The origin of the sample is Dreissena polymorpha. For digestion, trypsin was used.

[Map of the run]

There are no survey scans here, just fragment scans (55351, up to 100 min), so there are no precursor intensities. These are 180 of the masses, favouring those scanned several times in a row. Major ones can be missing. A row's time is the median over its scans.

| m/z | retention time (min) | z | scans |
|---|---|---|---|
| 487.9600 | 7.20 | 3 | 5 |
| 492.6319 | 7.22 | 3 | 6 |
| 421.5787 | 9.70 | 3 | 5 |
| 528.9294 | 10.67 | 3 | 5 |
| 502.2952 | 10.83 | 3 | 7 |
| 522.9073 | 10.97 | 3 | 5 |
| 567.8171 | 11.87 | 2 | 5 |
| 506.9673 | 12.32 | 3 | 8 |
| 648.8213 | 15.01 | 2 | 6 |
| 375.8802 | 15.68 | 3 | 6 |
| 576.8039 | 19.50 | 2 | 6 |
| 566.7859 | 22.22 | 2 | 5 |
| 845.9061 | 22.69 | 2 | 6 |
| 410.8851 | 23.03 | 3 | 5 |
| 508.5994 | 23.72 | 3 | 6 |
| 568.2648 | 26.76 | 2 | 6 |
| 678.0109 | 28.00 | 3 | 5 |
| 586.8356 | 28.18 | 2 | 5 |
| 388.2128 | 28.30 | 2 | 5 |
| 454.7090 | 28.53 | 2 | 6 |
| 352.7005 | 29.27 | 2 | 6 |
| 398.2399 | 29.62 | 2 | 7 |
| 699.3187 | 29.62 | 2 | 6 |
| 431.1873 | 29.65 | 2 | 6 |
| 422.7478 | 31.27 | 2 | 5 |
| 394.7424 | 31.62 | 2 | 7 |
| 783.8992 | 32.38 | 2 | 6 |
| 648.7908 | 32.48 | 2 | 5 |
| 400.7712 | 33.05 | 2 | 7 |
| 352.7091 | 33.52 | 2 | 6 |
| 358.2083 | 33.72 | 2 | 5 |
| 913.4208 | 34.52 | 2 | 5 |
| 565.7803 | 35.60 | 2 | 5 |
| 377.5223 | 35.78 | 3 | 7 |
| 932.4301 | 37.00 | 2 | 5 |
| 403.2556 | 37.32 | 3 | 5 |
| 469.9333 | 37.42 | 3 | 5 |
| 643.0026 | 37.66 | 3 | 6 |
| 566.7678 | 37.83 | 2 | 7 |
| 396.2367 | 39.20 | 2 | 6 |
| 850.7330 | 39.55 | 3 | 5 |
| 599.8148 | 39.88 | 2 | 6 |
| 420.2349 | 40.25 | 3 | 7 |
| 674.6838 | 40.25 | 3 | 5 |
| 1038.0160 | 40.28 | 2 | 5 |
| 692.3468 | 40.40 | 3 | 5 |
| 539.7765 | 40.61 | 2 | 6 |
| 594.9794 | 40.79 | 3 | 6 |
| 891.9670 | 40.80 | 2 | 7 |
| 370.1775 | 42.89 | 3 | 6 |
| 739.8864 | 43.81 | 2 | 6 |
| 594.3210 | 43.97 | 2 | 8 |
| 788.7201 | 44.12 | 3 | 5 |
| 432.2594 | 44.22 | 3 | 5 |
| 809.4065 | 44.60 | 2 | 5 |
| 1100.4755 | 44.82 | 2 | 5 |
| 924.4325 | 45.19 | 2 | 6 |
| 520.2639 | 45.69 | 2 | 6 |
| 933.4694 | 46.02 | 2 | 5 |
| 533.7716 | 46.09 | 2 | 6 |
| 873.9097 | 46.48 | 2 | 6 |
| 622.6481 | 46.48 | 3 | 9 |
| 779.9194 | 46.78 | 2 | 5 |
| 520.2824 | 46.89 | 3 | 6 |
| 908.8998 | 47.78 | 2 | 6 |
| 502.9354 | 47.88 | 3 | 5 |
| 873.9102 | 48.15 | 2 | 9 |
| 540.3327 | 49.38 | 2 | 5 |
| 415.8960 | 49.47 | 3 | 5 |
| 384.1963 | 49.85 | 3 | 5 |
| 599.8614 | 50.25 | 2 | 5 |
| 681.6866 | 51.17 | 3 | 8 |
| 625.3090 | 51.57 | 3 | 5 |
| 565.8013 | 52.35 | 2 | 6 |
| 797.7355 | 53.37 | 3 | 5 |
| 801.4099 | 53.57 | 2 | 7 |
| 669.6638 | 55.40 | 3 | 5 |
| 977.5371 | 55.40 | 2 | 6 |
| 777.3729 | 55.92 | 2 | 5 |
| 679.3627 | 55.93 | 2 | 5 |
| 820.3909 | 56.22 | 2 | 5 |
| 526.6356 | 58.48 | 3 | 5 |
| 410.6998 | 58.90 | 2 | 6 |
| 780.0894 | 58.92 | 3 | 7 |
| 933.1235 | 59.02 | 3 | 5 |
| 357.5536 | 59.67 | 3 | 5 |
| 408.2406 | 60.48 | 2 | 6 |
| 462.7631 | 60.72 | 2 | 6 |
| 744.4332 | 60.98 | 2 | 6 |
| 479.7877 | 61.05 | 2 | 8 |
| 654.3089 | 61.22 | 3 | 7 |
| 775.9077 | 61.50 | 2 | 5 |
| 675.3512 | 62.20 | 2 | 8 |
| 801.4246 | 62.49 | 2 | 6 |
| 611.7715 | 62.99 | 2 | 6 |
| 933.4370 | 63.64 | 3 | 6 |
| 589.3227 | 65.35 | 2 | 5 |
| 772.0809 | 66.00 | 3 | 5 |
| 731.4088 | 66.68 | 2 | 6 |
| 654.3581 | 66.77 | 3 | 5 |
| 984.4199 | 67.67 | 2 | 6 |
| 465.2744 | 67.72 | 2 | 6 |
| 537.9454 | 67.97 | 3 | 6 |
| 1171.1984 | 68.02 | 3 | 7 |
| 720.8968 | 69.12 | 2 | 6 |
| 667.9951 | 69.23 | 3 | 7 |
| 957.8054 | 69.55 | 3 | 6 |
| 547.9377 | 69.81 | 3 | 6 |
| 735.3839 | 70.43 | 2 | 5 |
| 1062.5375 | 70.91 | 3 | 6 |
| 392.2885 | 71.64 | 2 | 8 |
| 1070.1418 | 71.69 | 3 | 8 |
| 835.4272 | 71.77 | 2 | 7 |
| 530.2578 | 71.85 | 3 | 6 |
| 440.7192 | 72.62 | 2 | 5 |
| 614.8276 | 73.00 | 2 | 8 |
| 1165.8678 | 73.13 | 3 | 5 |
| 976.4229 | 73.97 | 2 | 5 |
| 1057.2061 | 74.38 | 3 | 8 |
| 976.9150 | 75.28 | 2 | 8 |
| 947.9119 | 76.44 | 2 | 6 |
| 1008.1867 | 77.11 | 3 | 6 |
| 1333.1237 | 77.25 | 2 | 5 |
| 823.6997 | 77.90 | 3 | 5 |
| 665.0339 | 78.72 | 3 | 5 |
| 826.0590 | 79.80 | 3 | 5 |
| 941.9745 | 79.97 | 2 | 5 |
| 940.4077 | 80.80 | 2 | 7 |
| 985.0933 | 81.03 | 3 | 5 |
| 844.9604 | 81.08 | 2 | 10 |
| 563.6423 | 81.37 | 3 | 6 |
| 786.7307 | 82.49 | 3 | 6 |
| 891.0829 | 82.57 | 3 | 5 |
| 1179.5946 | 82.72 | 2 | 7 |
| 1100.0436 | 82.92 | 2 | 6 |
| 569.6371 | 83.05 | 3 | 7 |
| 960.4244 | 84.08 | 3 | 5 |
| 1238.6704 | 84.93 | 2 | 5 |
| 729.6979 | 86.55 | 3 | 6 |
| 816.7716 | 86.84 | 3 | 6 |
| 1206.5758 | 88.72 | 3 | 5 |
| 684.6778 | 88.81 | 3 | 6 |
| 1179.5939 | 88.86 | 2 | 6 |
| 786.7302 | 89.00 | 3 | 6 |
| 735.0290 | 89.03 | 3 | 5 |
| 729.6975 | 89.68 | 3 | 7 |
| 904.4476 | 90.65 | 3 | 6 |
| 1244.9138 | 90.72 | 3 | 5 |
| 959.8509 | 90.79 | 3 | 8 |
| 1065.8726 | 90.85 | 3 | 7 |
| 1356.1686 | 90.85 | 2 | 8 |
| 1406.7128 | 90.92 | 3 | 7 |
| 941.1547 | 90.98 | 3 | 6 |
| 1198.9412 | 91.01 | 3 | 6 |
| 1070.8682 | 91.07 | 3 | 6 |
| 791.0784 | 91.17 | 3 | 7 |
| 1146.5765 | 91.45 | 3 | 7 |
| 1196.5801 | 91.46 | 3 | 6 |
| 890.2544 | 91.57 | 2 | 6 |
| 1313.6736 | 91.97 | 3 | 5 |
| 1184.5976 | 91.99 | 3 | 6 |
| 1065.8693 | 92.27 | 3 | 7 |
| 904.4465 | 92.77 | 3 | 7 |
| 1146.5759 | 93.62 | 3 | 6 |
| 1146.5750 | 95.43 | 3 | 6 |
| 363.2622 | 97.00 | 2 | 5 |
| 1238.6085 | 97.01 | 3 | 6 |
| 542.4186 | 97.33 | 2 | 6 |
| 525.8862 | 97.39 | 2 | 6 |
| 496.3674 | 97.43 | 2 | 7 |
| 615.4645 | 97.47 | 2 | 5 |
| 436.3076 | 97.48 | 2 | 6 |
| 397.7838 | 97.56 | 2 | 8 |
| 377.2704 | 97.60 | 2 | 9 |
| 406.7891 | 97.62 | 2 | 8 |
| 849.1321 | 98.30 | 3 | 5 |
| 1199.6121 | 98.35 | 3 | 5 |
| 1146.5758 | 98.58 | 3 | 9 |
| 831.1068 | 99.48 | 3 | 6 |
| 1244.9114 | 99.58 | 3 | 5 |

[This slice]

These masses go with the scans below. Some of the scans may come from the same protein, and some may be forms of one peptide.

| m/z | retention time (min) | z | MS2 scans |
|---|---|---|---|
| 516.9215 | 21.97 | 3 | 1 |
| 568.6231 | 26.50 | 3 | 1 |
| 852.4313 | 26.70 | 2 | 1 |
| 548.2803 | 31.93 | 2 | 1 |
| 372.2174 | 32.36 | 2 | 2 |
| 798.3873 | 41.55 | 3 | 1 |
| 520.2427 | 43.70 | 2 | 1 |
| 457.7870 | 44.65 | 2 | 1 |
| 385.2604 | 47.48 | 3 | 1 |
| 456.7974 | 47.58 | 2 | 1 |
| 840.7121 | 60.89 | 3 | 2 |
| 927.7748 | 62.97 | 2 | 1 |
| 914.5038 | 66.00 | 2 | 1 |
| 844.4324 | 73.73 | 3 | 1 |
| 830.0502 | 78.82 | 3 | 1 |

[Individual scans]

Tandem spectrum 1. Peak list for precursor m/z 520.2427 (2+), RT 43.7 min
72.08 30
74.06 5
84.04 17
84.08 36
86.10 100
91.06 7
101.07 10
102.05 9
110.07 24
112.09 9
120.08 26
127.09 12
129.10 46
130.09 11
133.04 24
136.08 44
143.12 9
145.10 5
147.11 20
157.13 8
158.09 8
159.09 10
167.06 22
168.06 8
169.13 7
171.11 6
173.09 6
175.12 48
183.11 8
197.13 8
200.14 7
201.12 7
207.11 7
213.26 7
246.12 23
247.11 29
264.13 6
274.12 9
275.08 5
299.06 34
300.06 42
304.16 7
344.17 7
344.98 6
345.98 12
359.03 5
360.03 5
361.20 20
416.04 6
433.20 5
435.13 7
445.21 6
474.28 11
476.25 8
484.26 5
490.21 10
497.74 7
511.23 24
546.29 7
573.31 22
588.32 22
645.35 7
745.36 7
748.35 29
Leading candidate: QYC(cam)NIWR
Reliability: very strong
Protein: Alpha-galactosidase (DPMN_115465, A0A9D4QSY0)
Identified fragments:
Q-NH3 immonium 84.04
L/I immonium 86.10
a1 101.07
R-NH3 immonium 112.09
C(cam) immonium 133.04
Y immonium 136.08
y1-NH3 158.09
W immonium 159.09
y1 175.12
a2 264.13
b2-H2O 274.12
y2-NH3 344.17
y2 361.20
b3-NH3 435.13
y3 474.28
p-H2O++ 511.23
y4 588.32
y5 748.35

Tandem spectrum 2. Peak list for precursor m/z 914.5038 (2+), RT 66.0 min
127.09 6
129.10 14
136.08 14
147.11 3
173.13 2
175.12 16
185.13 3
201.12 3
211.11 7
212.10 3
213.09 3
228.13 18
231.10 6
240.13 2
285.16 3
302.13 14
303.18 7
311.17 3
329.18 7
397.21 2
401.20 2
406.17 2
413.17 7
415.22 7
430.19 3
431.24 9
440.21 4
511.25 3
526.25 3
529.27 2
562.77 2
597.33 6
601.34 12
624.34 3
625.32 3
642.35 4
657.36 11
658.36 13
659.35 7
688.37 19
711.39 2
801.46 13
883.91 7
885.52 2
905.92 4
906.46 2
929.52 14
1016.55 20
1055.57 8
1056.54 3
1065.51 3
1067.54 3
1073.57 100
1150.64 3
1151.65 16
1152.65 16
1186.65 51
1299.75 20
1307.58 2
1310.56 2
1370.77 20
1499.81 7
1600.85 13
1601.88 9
Leading candidate: VQTEALLGSQLSGLQQR
Reliability: very strong
Protein: Huntingtin interacting protein 1 (DPMN_011321, A0A9D4N3U3)
Identified fragments:
LS-CO internal 173.13
y1 175.12
AL internal 185.13
LS internal 201.12
b2-NH3 211.11
TE-H2O internal 213.09
b2 228.13
TE internal 231.10
TEA internal 302.13
y2 303.18
b3-H2O 311.17
b3 329.18
TEAL internal 415.22
QTEA internal 430.19
y3 431.24
b4-H2O 440.21
b5-H2O 511.25
b5 529.27
y5 601.34
b6-H2O 624.34
b6-NH3 625.32
b6 642.35
y6 688.37
y7 801.46
y8 929.52
y9 1016.55
y10-H2O 1055.57
y10-NH3 1056.54
y10 1073.57
y11 1186.65
y12 1299.75
y13 1370.77
y14 1499.81
y15 1600.85

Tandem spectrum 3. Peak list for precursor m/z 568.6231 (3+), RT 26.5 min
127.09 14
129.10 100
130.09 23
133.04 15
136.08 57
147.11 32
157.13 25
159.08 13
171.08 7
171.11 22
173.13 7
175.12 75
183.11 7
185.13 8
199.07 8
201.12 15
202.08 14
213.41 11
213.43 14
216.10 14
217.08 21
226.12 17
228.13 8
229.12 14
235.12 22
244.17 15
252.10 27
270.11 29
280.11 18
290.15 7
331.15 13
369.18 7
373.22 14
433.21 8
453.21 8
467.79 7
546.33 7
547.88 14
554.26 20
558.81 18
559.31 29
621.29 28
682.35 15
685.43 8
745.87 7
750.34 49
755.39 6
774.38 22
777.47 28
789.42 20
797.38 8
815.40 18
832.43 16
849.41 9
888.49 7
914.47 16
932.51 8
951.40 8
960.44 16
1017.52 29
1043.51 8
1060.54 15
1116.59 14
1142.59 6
Leading candidate: no peptide assigned

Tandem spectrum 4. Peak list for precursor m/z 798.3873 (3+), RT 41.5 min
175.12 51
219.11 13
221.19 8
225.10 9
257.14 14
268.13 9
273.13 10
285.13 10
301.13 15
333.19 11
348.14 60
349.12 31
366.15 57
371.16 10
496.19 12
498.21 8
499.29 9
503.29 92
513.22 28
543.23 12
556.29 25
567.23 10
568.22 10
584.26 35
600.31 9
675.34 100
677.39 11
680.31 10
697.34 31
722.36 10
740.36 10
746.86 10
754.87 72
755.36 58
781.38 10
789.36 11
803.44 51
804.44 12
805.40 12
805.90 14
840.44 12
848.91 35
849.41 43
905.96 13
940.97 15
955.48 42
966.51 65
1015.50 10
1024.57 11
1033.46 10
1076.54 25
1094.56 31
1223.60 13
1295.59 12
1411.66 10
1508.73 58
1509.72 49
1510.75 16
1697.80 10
Leading candidate: NNHFAISTPSTEQYKGDGIASR
Reliability: very strong
Protein: 2-oxoisovalerate dehydrogenase subunit alpha (DPMN_093686, A0A9D4R254)
Identified fragments:
y1 175.12
FA internal 219.11
HF-CO internal 257.14
HF internal 285.13
y3 333.19
b3-H2O 348.14
b3-NH3 349.12
b3 366.15
b4-NH3 496.19
y5 503.29
b4 513.22
b5-NH3 567.23
b5 584.26
y6-H2O 600.31
y7 675.34
b6-NH3 680.31
b6 697.34
y20+++ 722.36
y14++ 754.87
y8 803.44
y15++ 805.40
y15++ M+1 805.90
y16++ 848.91
y16++ M+1 849.41
y18++ 940.97
y9 966.51
y10-H2O 1076.54
y10 1094.56
y11 1223.60
y13 1411.66
y14 1508.73

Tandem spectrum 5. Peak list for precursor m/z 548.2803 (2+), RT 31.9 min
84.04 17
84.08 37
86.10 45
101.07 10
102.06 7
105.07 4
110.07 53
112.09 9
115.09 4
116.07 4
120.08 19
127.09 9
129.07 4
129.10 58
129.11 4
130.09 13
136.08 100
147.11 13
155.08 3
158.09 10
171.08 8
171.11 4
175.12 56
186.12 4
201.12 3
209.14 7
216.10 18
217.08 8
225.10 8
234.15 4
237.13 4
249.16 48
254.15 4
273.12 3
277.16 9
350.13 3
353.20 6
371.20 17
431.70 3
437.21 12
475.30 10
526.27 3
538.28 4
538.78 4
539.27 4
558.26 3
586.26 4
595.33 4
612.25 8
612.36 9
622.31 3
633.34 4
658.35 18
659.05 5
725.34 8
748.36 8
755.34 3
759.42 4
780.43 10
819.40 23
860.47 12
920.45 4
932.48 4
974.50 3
Leading candidate: YLADYVHSK
Reliability: strong
Protein: Alpha-galactosidase (DPMN_115465, A0A9D4QSY0)
Identified fragments:
K-NH3 immonium 84.08
L/I immonium 86.10
H immonium 110.07
y1-H2O 129.10
y1-NH3 130.09
Y immonium 136.08
y1 147.11
VH-CO internal 209.14
HS internal 225.10
y2 234.15
VH internal 237.13
a2 249.16
b2 277.16
ADY internal 350.13
y3-H2O 353.20
y3 371.20
b7++ 431.70
p-H2O++ 539.27
y5 633.34
b6 725.34
y6 748.36
y7 819.40
y8 932.48

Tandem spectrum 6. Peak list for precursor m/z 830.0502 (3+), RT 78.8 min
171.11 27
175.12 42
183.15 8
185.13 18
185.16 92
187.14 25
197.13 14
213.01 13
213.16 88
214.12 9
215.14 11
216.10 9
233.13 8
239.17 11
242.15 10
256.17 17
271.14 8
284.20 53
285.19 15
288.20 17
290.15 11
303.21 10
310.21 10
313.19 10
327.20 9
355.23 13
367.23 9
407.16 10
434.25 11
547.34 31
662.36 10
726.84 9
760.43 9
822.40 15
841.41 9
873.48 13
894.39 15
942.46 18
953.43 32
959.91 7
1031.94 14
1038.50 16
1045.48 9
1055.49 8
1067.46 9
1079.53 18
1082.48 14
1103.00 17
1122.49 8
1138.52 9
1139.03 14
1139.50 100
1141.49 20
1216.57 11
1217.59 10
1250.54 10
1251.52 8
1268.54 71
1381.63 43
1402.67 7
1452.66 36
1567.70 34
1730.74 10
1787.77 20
Leading candidate: VLAAAGSMGYDALEGEMC(cam)DLMKR
Reliability: very strong
Protein: Heat shock protein 60 (DPMN_062056, A0A9D4HIY9)
Identified fragments:
y1 175.12
LA internal 185.13
a2 185.16
b2 213.16
AAA internal 214.12
AGS internal 216.10
LAA internal 256.17
AAAG internal 271.14
b3 284.20
y2 303.21
LAAA internal 327.20
b4 355.23
GYDA internal 407.16
y3 434.25
y4 547.34
y5 662.36
y12++ 726.84
y6 822.40
y15++ 894.39
y7 953.43
y16++ 959.91
y18++ 1031.94
y19++ 1067.46
y8 1082.48
y9 1139.50
y10-H2O 1250.54
y10-NH3 1251.52
y10 1268.54
y11 1381.63
y12 1452.66
y13 1567.70
y14 1730.74
y15 1787.77

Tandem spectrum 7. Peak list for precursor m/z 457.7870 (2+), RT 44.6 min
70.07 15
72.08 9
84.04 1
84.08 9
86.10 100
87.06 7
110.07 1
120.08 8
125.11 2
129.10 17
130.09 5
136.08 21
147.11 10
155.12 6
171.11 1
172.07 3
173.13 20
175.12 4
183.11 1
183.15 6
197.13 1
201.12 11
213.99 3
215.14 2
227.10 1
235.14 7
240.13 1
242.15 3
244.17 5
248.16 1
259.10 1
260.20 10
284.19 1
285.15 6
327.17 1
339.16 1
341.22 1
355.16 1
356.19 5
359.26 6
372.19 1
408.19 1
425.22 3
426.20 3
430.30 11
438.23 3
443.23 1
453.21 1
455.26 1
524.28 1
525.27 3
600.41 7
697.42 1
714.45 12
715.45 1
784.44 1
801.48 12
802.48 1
Leading candidate: LSNGIAVLK
Reliability: very strong
Protein: Heat shock protein 60 (DPMN_062056, A0A9D4HIY9)
Identified fragments:
V immonium 72.08
K-NH3 immonium 84.08
L/I immonium 86.10
N immonium 87.06
y1-H2O 129.10
y1-NH3 130.09
y1 147.11
GI internal 171.11
NG internal 172.07
a2 173.13
b2-H2O 183.11
b2 201.12
GIA internal 242.15
SNG internal 259.10
y2 260.20
IAV internal 284.19
NGI internal 285.15
GIAV internal 341.22
b4-NH3 355.16
NGIA internal 356.19
y3 359.26
b4 372.19
y4 430.30
y6 600.41
y7-NH3 697.42
y7 714.45
y8 801.48

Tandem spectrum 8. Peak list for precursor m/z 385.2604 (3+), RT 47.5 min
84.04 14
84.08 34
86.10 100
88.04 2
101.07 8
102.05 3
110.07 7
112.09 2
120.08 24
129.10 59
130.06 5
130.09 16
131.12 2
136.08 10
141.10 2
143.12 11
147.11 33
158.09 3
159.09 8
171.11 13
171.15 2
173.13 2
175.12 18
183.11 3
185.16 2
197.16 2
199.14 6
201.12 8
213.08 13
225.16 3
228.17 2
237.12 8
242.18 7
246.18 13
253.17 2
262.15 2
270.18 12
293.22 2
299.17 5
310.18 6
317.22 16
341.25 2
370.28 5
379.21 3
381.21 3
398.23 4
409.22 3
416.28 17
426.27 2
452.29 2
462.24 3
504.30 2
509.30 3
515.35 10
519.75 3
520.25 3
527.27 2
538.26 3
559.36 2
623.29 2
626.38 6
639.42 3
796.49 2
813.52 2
Leading candidate: IKVGLQVVAVK
Reliability: very strong
Protein: Heat shock protein 60 (DPMN_062056, A0A9D4HIY9)
Identified fragments:
Q-NH3 immonium 84.04
K-NH3 immonium 84.08
L/I immonium 86.10
Q immonium 101.07
y1-H2O 129.10
y1-NH3 130.09
y1 147.11
b2-NH3 225.16
y2-H2O 228.17
b2 242.18
y2 246.18
VGL internal 270.18
GLQ internal 299.17
y3 317.22
b3 341.25
y4 416.28
y5 515.35
y6-NH3 626.38
b6 639.42
y8-NH3 796.49
y8 813.52

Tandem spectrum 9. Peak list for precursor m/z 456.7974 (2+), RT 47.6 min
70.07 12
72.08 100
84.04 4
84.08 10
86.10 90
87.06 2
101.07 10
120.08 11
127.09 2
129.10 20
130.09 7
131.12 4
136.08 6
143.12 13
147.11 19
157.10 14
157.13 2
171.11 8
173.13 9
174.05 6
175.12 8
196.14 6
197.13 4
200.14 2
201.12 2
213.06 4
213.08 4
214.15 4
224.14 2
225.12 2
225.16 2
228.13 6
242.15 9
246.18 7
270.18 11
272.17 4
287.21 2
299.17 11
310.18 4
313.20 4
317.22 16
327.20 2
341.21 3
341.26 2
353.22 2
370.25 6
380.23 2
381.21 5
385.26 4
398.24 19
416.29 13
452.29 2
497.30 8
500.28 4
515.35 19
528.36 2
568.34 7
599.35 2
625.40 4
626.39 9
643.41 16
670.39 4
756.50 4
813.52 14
Compared with scan 8, the neutral mass is about 241.18 Da lighter. Shared peaks include that scan's y1, y2, y3, y4, y5 and y8. Shifted by that mass: scan 8's b6 to 398.24 (b4 here).
Leading candidate: VGLQVVAVK
Reliability: very strong
Protein: Heat shock protein 60 (DPMN_062056, A0A9D4HIY9)
Identified fragments:
V immonium 72.08
Q-NH3 immonium 84.04
K-NH3 immonium 84.08
L/I immonium 86.10
Q immonium 101.07
a2 129.10
y1-NH3 130.09
GL-CO internal 143.12
y1 147.11
b2 157.10
GL internal 171.11
QV-CO internal 200.14
LQ-CO internal 214.15
QV internal 228.13
LQ internal 242.15
y2 246.18
b3 270.18
GLQ internal 299.17
y3 317.22
QVV internal 327.20
LQV internal 341.21
b4-H2O 380.23
b4-NH3 381.21
b4 398.24
y4 416.29
b5 497.30
y5 515.35
y6-NH3 626.39
y6 643.41
y7 756.50
y8 813.52

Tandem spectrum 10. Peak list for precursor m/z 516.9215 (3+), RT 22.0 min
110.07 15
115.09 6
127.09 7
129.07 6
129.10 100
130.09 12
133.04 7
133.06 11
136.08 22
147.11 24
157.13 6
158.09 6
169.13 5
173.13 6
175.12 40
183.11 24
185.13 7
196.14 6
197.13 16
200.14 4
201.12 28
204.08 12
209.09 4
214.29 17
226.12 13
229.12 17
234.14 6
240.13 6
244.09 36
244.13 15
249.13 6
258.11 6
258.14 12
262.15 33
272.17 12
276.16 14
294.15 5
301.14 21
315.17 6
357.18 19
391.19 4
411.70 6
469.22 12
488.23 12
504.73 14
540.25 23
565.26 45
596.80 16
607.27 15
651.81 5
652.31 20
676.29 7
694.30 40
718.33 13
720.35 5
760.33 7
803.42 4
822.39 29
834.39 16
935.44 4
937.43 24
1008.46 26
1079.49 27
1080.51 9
Leading candidate: LDQLAADKESSESR
Reliability: very strong
Protein: Huntingtin interacting protein 1 (DPMN_011321, A0A9D4N3U3)
Identified fragments:
LA-CO internal 157.13
y1-NH3 158.09
y1 175.12
LA internal 185.13
a2 201.12
b2 229.12
KE-H2O internal 240.13
DQ internal 244.09
DK internal 244.13
AAD internal 258.11
KE internal 258.14
y2 262.15
ADK internal 315.17
b3 357.18
y3 391.19
y7++ 411.70
y8++ 469.22
y9++ 504.73
y10++ 540.25
y5 565.26
y11++ 596.80
y12-H2O++ 651.81
y12-NH3++ 652.31
y6-H2O 676.29
y6 694.30
y13++ 718.33
y7 822.39
y8 937.43
y9 1008.46
y10 1079.49

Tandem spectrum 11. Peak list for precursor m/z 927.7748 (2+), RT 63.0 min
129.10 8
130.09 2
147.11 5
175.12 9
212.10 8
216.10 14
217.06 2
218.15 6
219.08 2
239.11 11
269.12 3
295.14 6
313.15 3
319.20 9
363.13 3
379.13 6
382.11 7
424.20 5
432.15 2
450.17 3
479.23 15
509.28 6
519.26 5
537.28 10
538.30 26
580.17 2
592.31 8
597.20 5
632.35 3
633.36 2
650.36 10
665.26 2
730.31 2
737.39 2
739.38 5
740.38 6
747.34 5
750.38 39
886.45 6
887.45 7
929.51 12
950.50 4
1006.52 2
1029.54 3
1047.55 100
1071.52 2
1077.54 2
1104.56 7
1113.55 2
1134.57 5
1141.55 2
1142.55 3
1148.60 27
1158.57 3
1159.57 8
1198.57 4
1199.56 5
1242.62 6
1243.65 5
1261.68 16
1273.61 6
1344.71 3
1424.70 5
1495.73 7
Leading candidate: no reliable match
Seems to contain ions of: HTGAGILSM(ox)ANAGPNTNGSQFFLC(cam)TAK/3 at m/z 927.77, with y1 147.11, y2 218.15, b2 239.11, y3 319.20, b5 424.20, y4 479.23, b6 537.28, y5 592.31, b7 650.36, y6 739.38, y7 886.45

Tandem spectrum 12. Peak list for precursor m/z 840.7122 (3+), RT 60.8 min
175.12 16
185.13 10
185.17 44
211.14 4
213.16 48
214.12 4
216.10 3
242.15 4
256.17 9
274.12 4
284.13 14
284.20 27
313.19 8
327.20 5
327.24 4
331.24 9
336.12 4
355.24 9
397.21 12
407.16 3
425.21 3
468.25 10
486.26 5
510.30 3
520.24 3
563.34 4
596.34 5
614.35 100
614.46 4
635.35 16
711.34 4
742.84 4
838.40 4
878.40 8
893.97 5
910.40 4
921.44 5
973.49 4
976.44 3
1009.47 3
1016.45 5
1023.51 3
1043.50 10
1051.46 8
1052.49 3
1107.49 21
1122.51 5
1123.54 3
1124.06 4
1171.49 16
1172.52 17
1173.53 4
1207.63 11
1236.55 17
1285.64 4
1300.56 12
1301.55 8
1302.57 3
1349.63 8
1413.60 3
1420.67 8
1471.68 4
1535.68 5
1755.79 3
Against scan 6, this peptide measures about 31.99 Da heavier. Shared peaks include scan 6's b2, b3, b4 and y1. Moved by the same mass, divided by the ion's charge: scan 6's y9 to 1171.49, y11 to 1413.60, y12++ to 742.84, y15++ to 910.40.
Leading candidate: VLAAAGSMGYDALEGEM(ox)C(cam)DLM(ox)KR
Reliability: very strong
Protein: Heat shock protein 60 (DPMN_062056, A0A9D4HIY9)
Identified fragments:
y1 175.12
a2 185.17
b2 213.16
AAA internal 214.12
AGS internal 216.10
LAA internal 256.17
b3 284.20
LAAA internal 327.20
GYD internal 336.12
b4 355.24
GYDA internal 407.16
y4 563.34
y12++ 742.84
y6 838.40
y15++ 910.40
b10 921.44
b12 1107.49
y9 1171.49
b14 1349.63
y11 1413.60
b16 1535.68

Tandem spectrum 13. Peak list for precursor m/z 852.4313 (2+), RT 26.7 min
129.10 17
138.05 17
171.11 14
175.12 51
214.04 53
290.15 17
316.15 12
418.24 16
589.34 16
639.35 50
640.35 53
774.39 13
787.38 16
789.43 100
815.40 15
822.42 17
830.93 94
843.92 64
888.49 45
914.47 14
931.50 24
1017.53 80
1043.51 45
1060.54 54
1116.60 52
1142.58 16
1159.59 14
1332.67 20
Leading candidate: (carb)-IGGTSEVEVNEKKDR
Reliability: moderate
Other possibilities: IGGTSEVEVNEK(carb)KDR [very weak]
Too few site-determining ions to place the modification firmly.
Protein: Heat shock protein 60 (DPMN_062056, A0A9D4HIY9), if the peptide is right
Identified fragments (best match):
a1 129.10
y1 175.12
y2 290.15
SEV internal 316.15
y3 418.24
y14++ 774.39
y6 789.43
p-NH3++ 843.92
y7 888.49
y8 1017.53
y9 1116.60
y11 1332.67

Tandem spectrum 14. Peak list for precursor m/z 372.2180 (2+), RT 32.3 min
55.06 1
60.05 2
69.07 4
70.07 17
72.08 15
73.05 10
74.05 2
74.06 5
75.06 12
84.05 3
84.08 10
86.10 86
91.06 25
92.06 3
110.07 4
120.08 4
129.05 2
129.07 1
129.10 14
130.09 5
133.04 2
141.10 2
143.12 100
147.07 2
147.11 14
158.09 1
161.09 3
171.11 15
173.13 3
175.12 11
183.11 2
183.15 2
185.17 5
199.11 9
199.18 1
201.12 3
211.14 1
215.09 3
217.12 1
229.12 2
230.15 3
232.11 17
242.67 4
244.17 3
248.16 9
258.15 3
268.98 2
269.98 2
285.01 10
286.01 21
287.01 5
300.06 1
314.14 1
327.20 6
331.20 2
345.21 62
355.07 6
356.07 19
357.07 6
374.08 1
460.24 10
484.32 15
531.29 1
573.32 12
Leading candidate: GIIDPTK
Reliability: strong
Protein: Heat shock protein 60 (DPMN_062056, A0A9D4HIY9)
Identified fragments:
P immonium 70.07
T immonium 74.06
K-NH3 immonium 84.08
L/I immonium 86.10
y1-H2O 129.10
y1-NH3 130.09
a2 143.12
y1 147.11
b2 171.11
PT internal 199.11
ID-CO internal 201.12
ID internal 229.12
y2-H2O 230.15
y2 248.16
DPT internal 314.14
y3-H2O 327.20
y3 345.21
y4 460.24
y5 573.32

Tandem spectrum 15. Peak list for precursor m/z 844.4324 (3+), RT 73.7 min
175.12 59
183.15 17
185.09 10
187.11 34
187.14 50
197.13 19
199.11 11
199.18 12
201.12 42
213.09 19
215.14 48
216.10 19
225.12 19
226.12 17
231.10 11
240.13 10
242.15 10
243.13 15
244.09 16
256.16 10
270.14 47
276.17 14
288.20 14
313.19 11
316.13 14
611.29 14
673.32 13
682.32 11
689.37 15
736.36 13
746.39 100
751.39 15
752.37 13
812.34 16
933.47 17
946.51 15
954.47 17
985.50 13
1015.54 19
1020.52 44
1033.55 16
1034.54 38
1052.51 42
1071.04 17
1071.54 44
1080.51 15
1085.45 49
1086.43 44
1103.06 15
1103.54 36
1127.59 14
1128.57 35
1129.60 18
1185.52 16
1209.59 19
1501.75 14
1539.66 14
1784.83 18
Leading candidate: unassigned

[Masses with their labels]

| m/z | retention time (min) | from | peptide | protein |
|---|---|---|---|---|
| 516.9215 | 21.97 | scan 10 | LDQLAADKESSESR | Huntingtin interacting protein 1 (A0A9D4N3U3) |
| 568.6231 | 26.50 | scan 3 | no label | - |
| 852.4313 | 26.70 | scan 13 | (carb)-IGGTSEVEVNEKKDR (uncertain) | Heat shock protein 60 (A0A9D4HIY9), if the peptide is right |
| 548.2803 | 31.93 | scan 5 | YLADYVHSK | Alpha-galactosidase (A0A9D4QSY0) |
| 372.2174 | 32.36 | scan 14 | GIIDPTK | Heat shock protein 60 (A0A9D4HIY9) |
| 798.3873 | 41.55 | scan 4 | NNHFAISTPSTEQYKGDGIASR | 2-oxoisovalerate dehydrogenase subunit alpha (A0A9D4R254) |
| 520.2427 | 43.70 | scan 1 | QYC(cam)NIWR | Alpha-galactosidase (A0A9D4QSY0) |
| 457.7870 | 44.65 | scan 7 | LSNGIAVLK | Heat shock protein 60 (A0A9D4HIY9) |
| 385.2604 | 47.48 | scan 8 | IKVGLQVVAVK | Heat shock protein 60 (A0A9D4HIY9) |
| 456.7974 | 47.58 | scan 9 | VGLQVVAVK | Heat shock protein 60 (A0A9D4HIY9) |
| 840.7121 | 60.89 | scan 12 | VLAAAGSMGYDALEGEM(ox)C(cam)DLM(ox)KR | Heat shock protein 60 (A0A9D4HIY9) |
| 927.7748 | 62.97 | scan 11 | no label | - |
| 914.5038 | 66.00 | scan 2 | VQTEALLGSQLSGLQQR | Huntingtin interacting protein 1 (A0A9D4N3U3) |
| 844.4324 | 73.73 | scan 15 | no label | - |
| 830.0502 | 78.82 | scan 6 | VLAAAGSMGYDALEGEMC(cam)DLMKR | Heat shock protein 60 (A0A9D4HIY9) |

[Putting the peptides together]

- Scans 1 and 5: 2 peptides of Alpha-galactosidase (DPMN_115465, A0A9D4QSY0). These scans cover residues 111-119 and 213-219 of its 411 residues.
- Scans 2 and 10: 2 peptides of Huntingtin interacting protein 1 (DPMN_011321, A0A9D4N3U3). These scans cover residues 645-675 of its 1089 residues.
- Scans 6, 7, 8, 9, 12 and 14: 5 peptides of Heat shock protein 60 (DPMN_062056, A0A9D4HIY9). These scans cover residues 296-306, 402-410 and 499-528 of its 580 residues. Scan 13 may belong here too.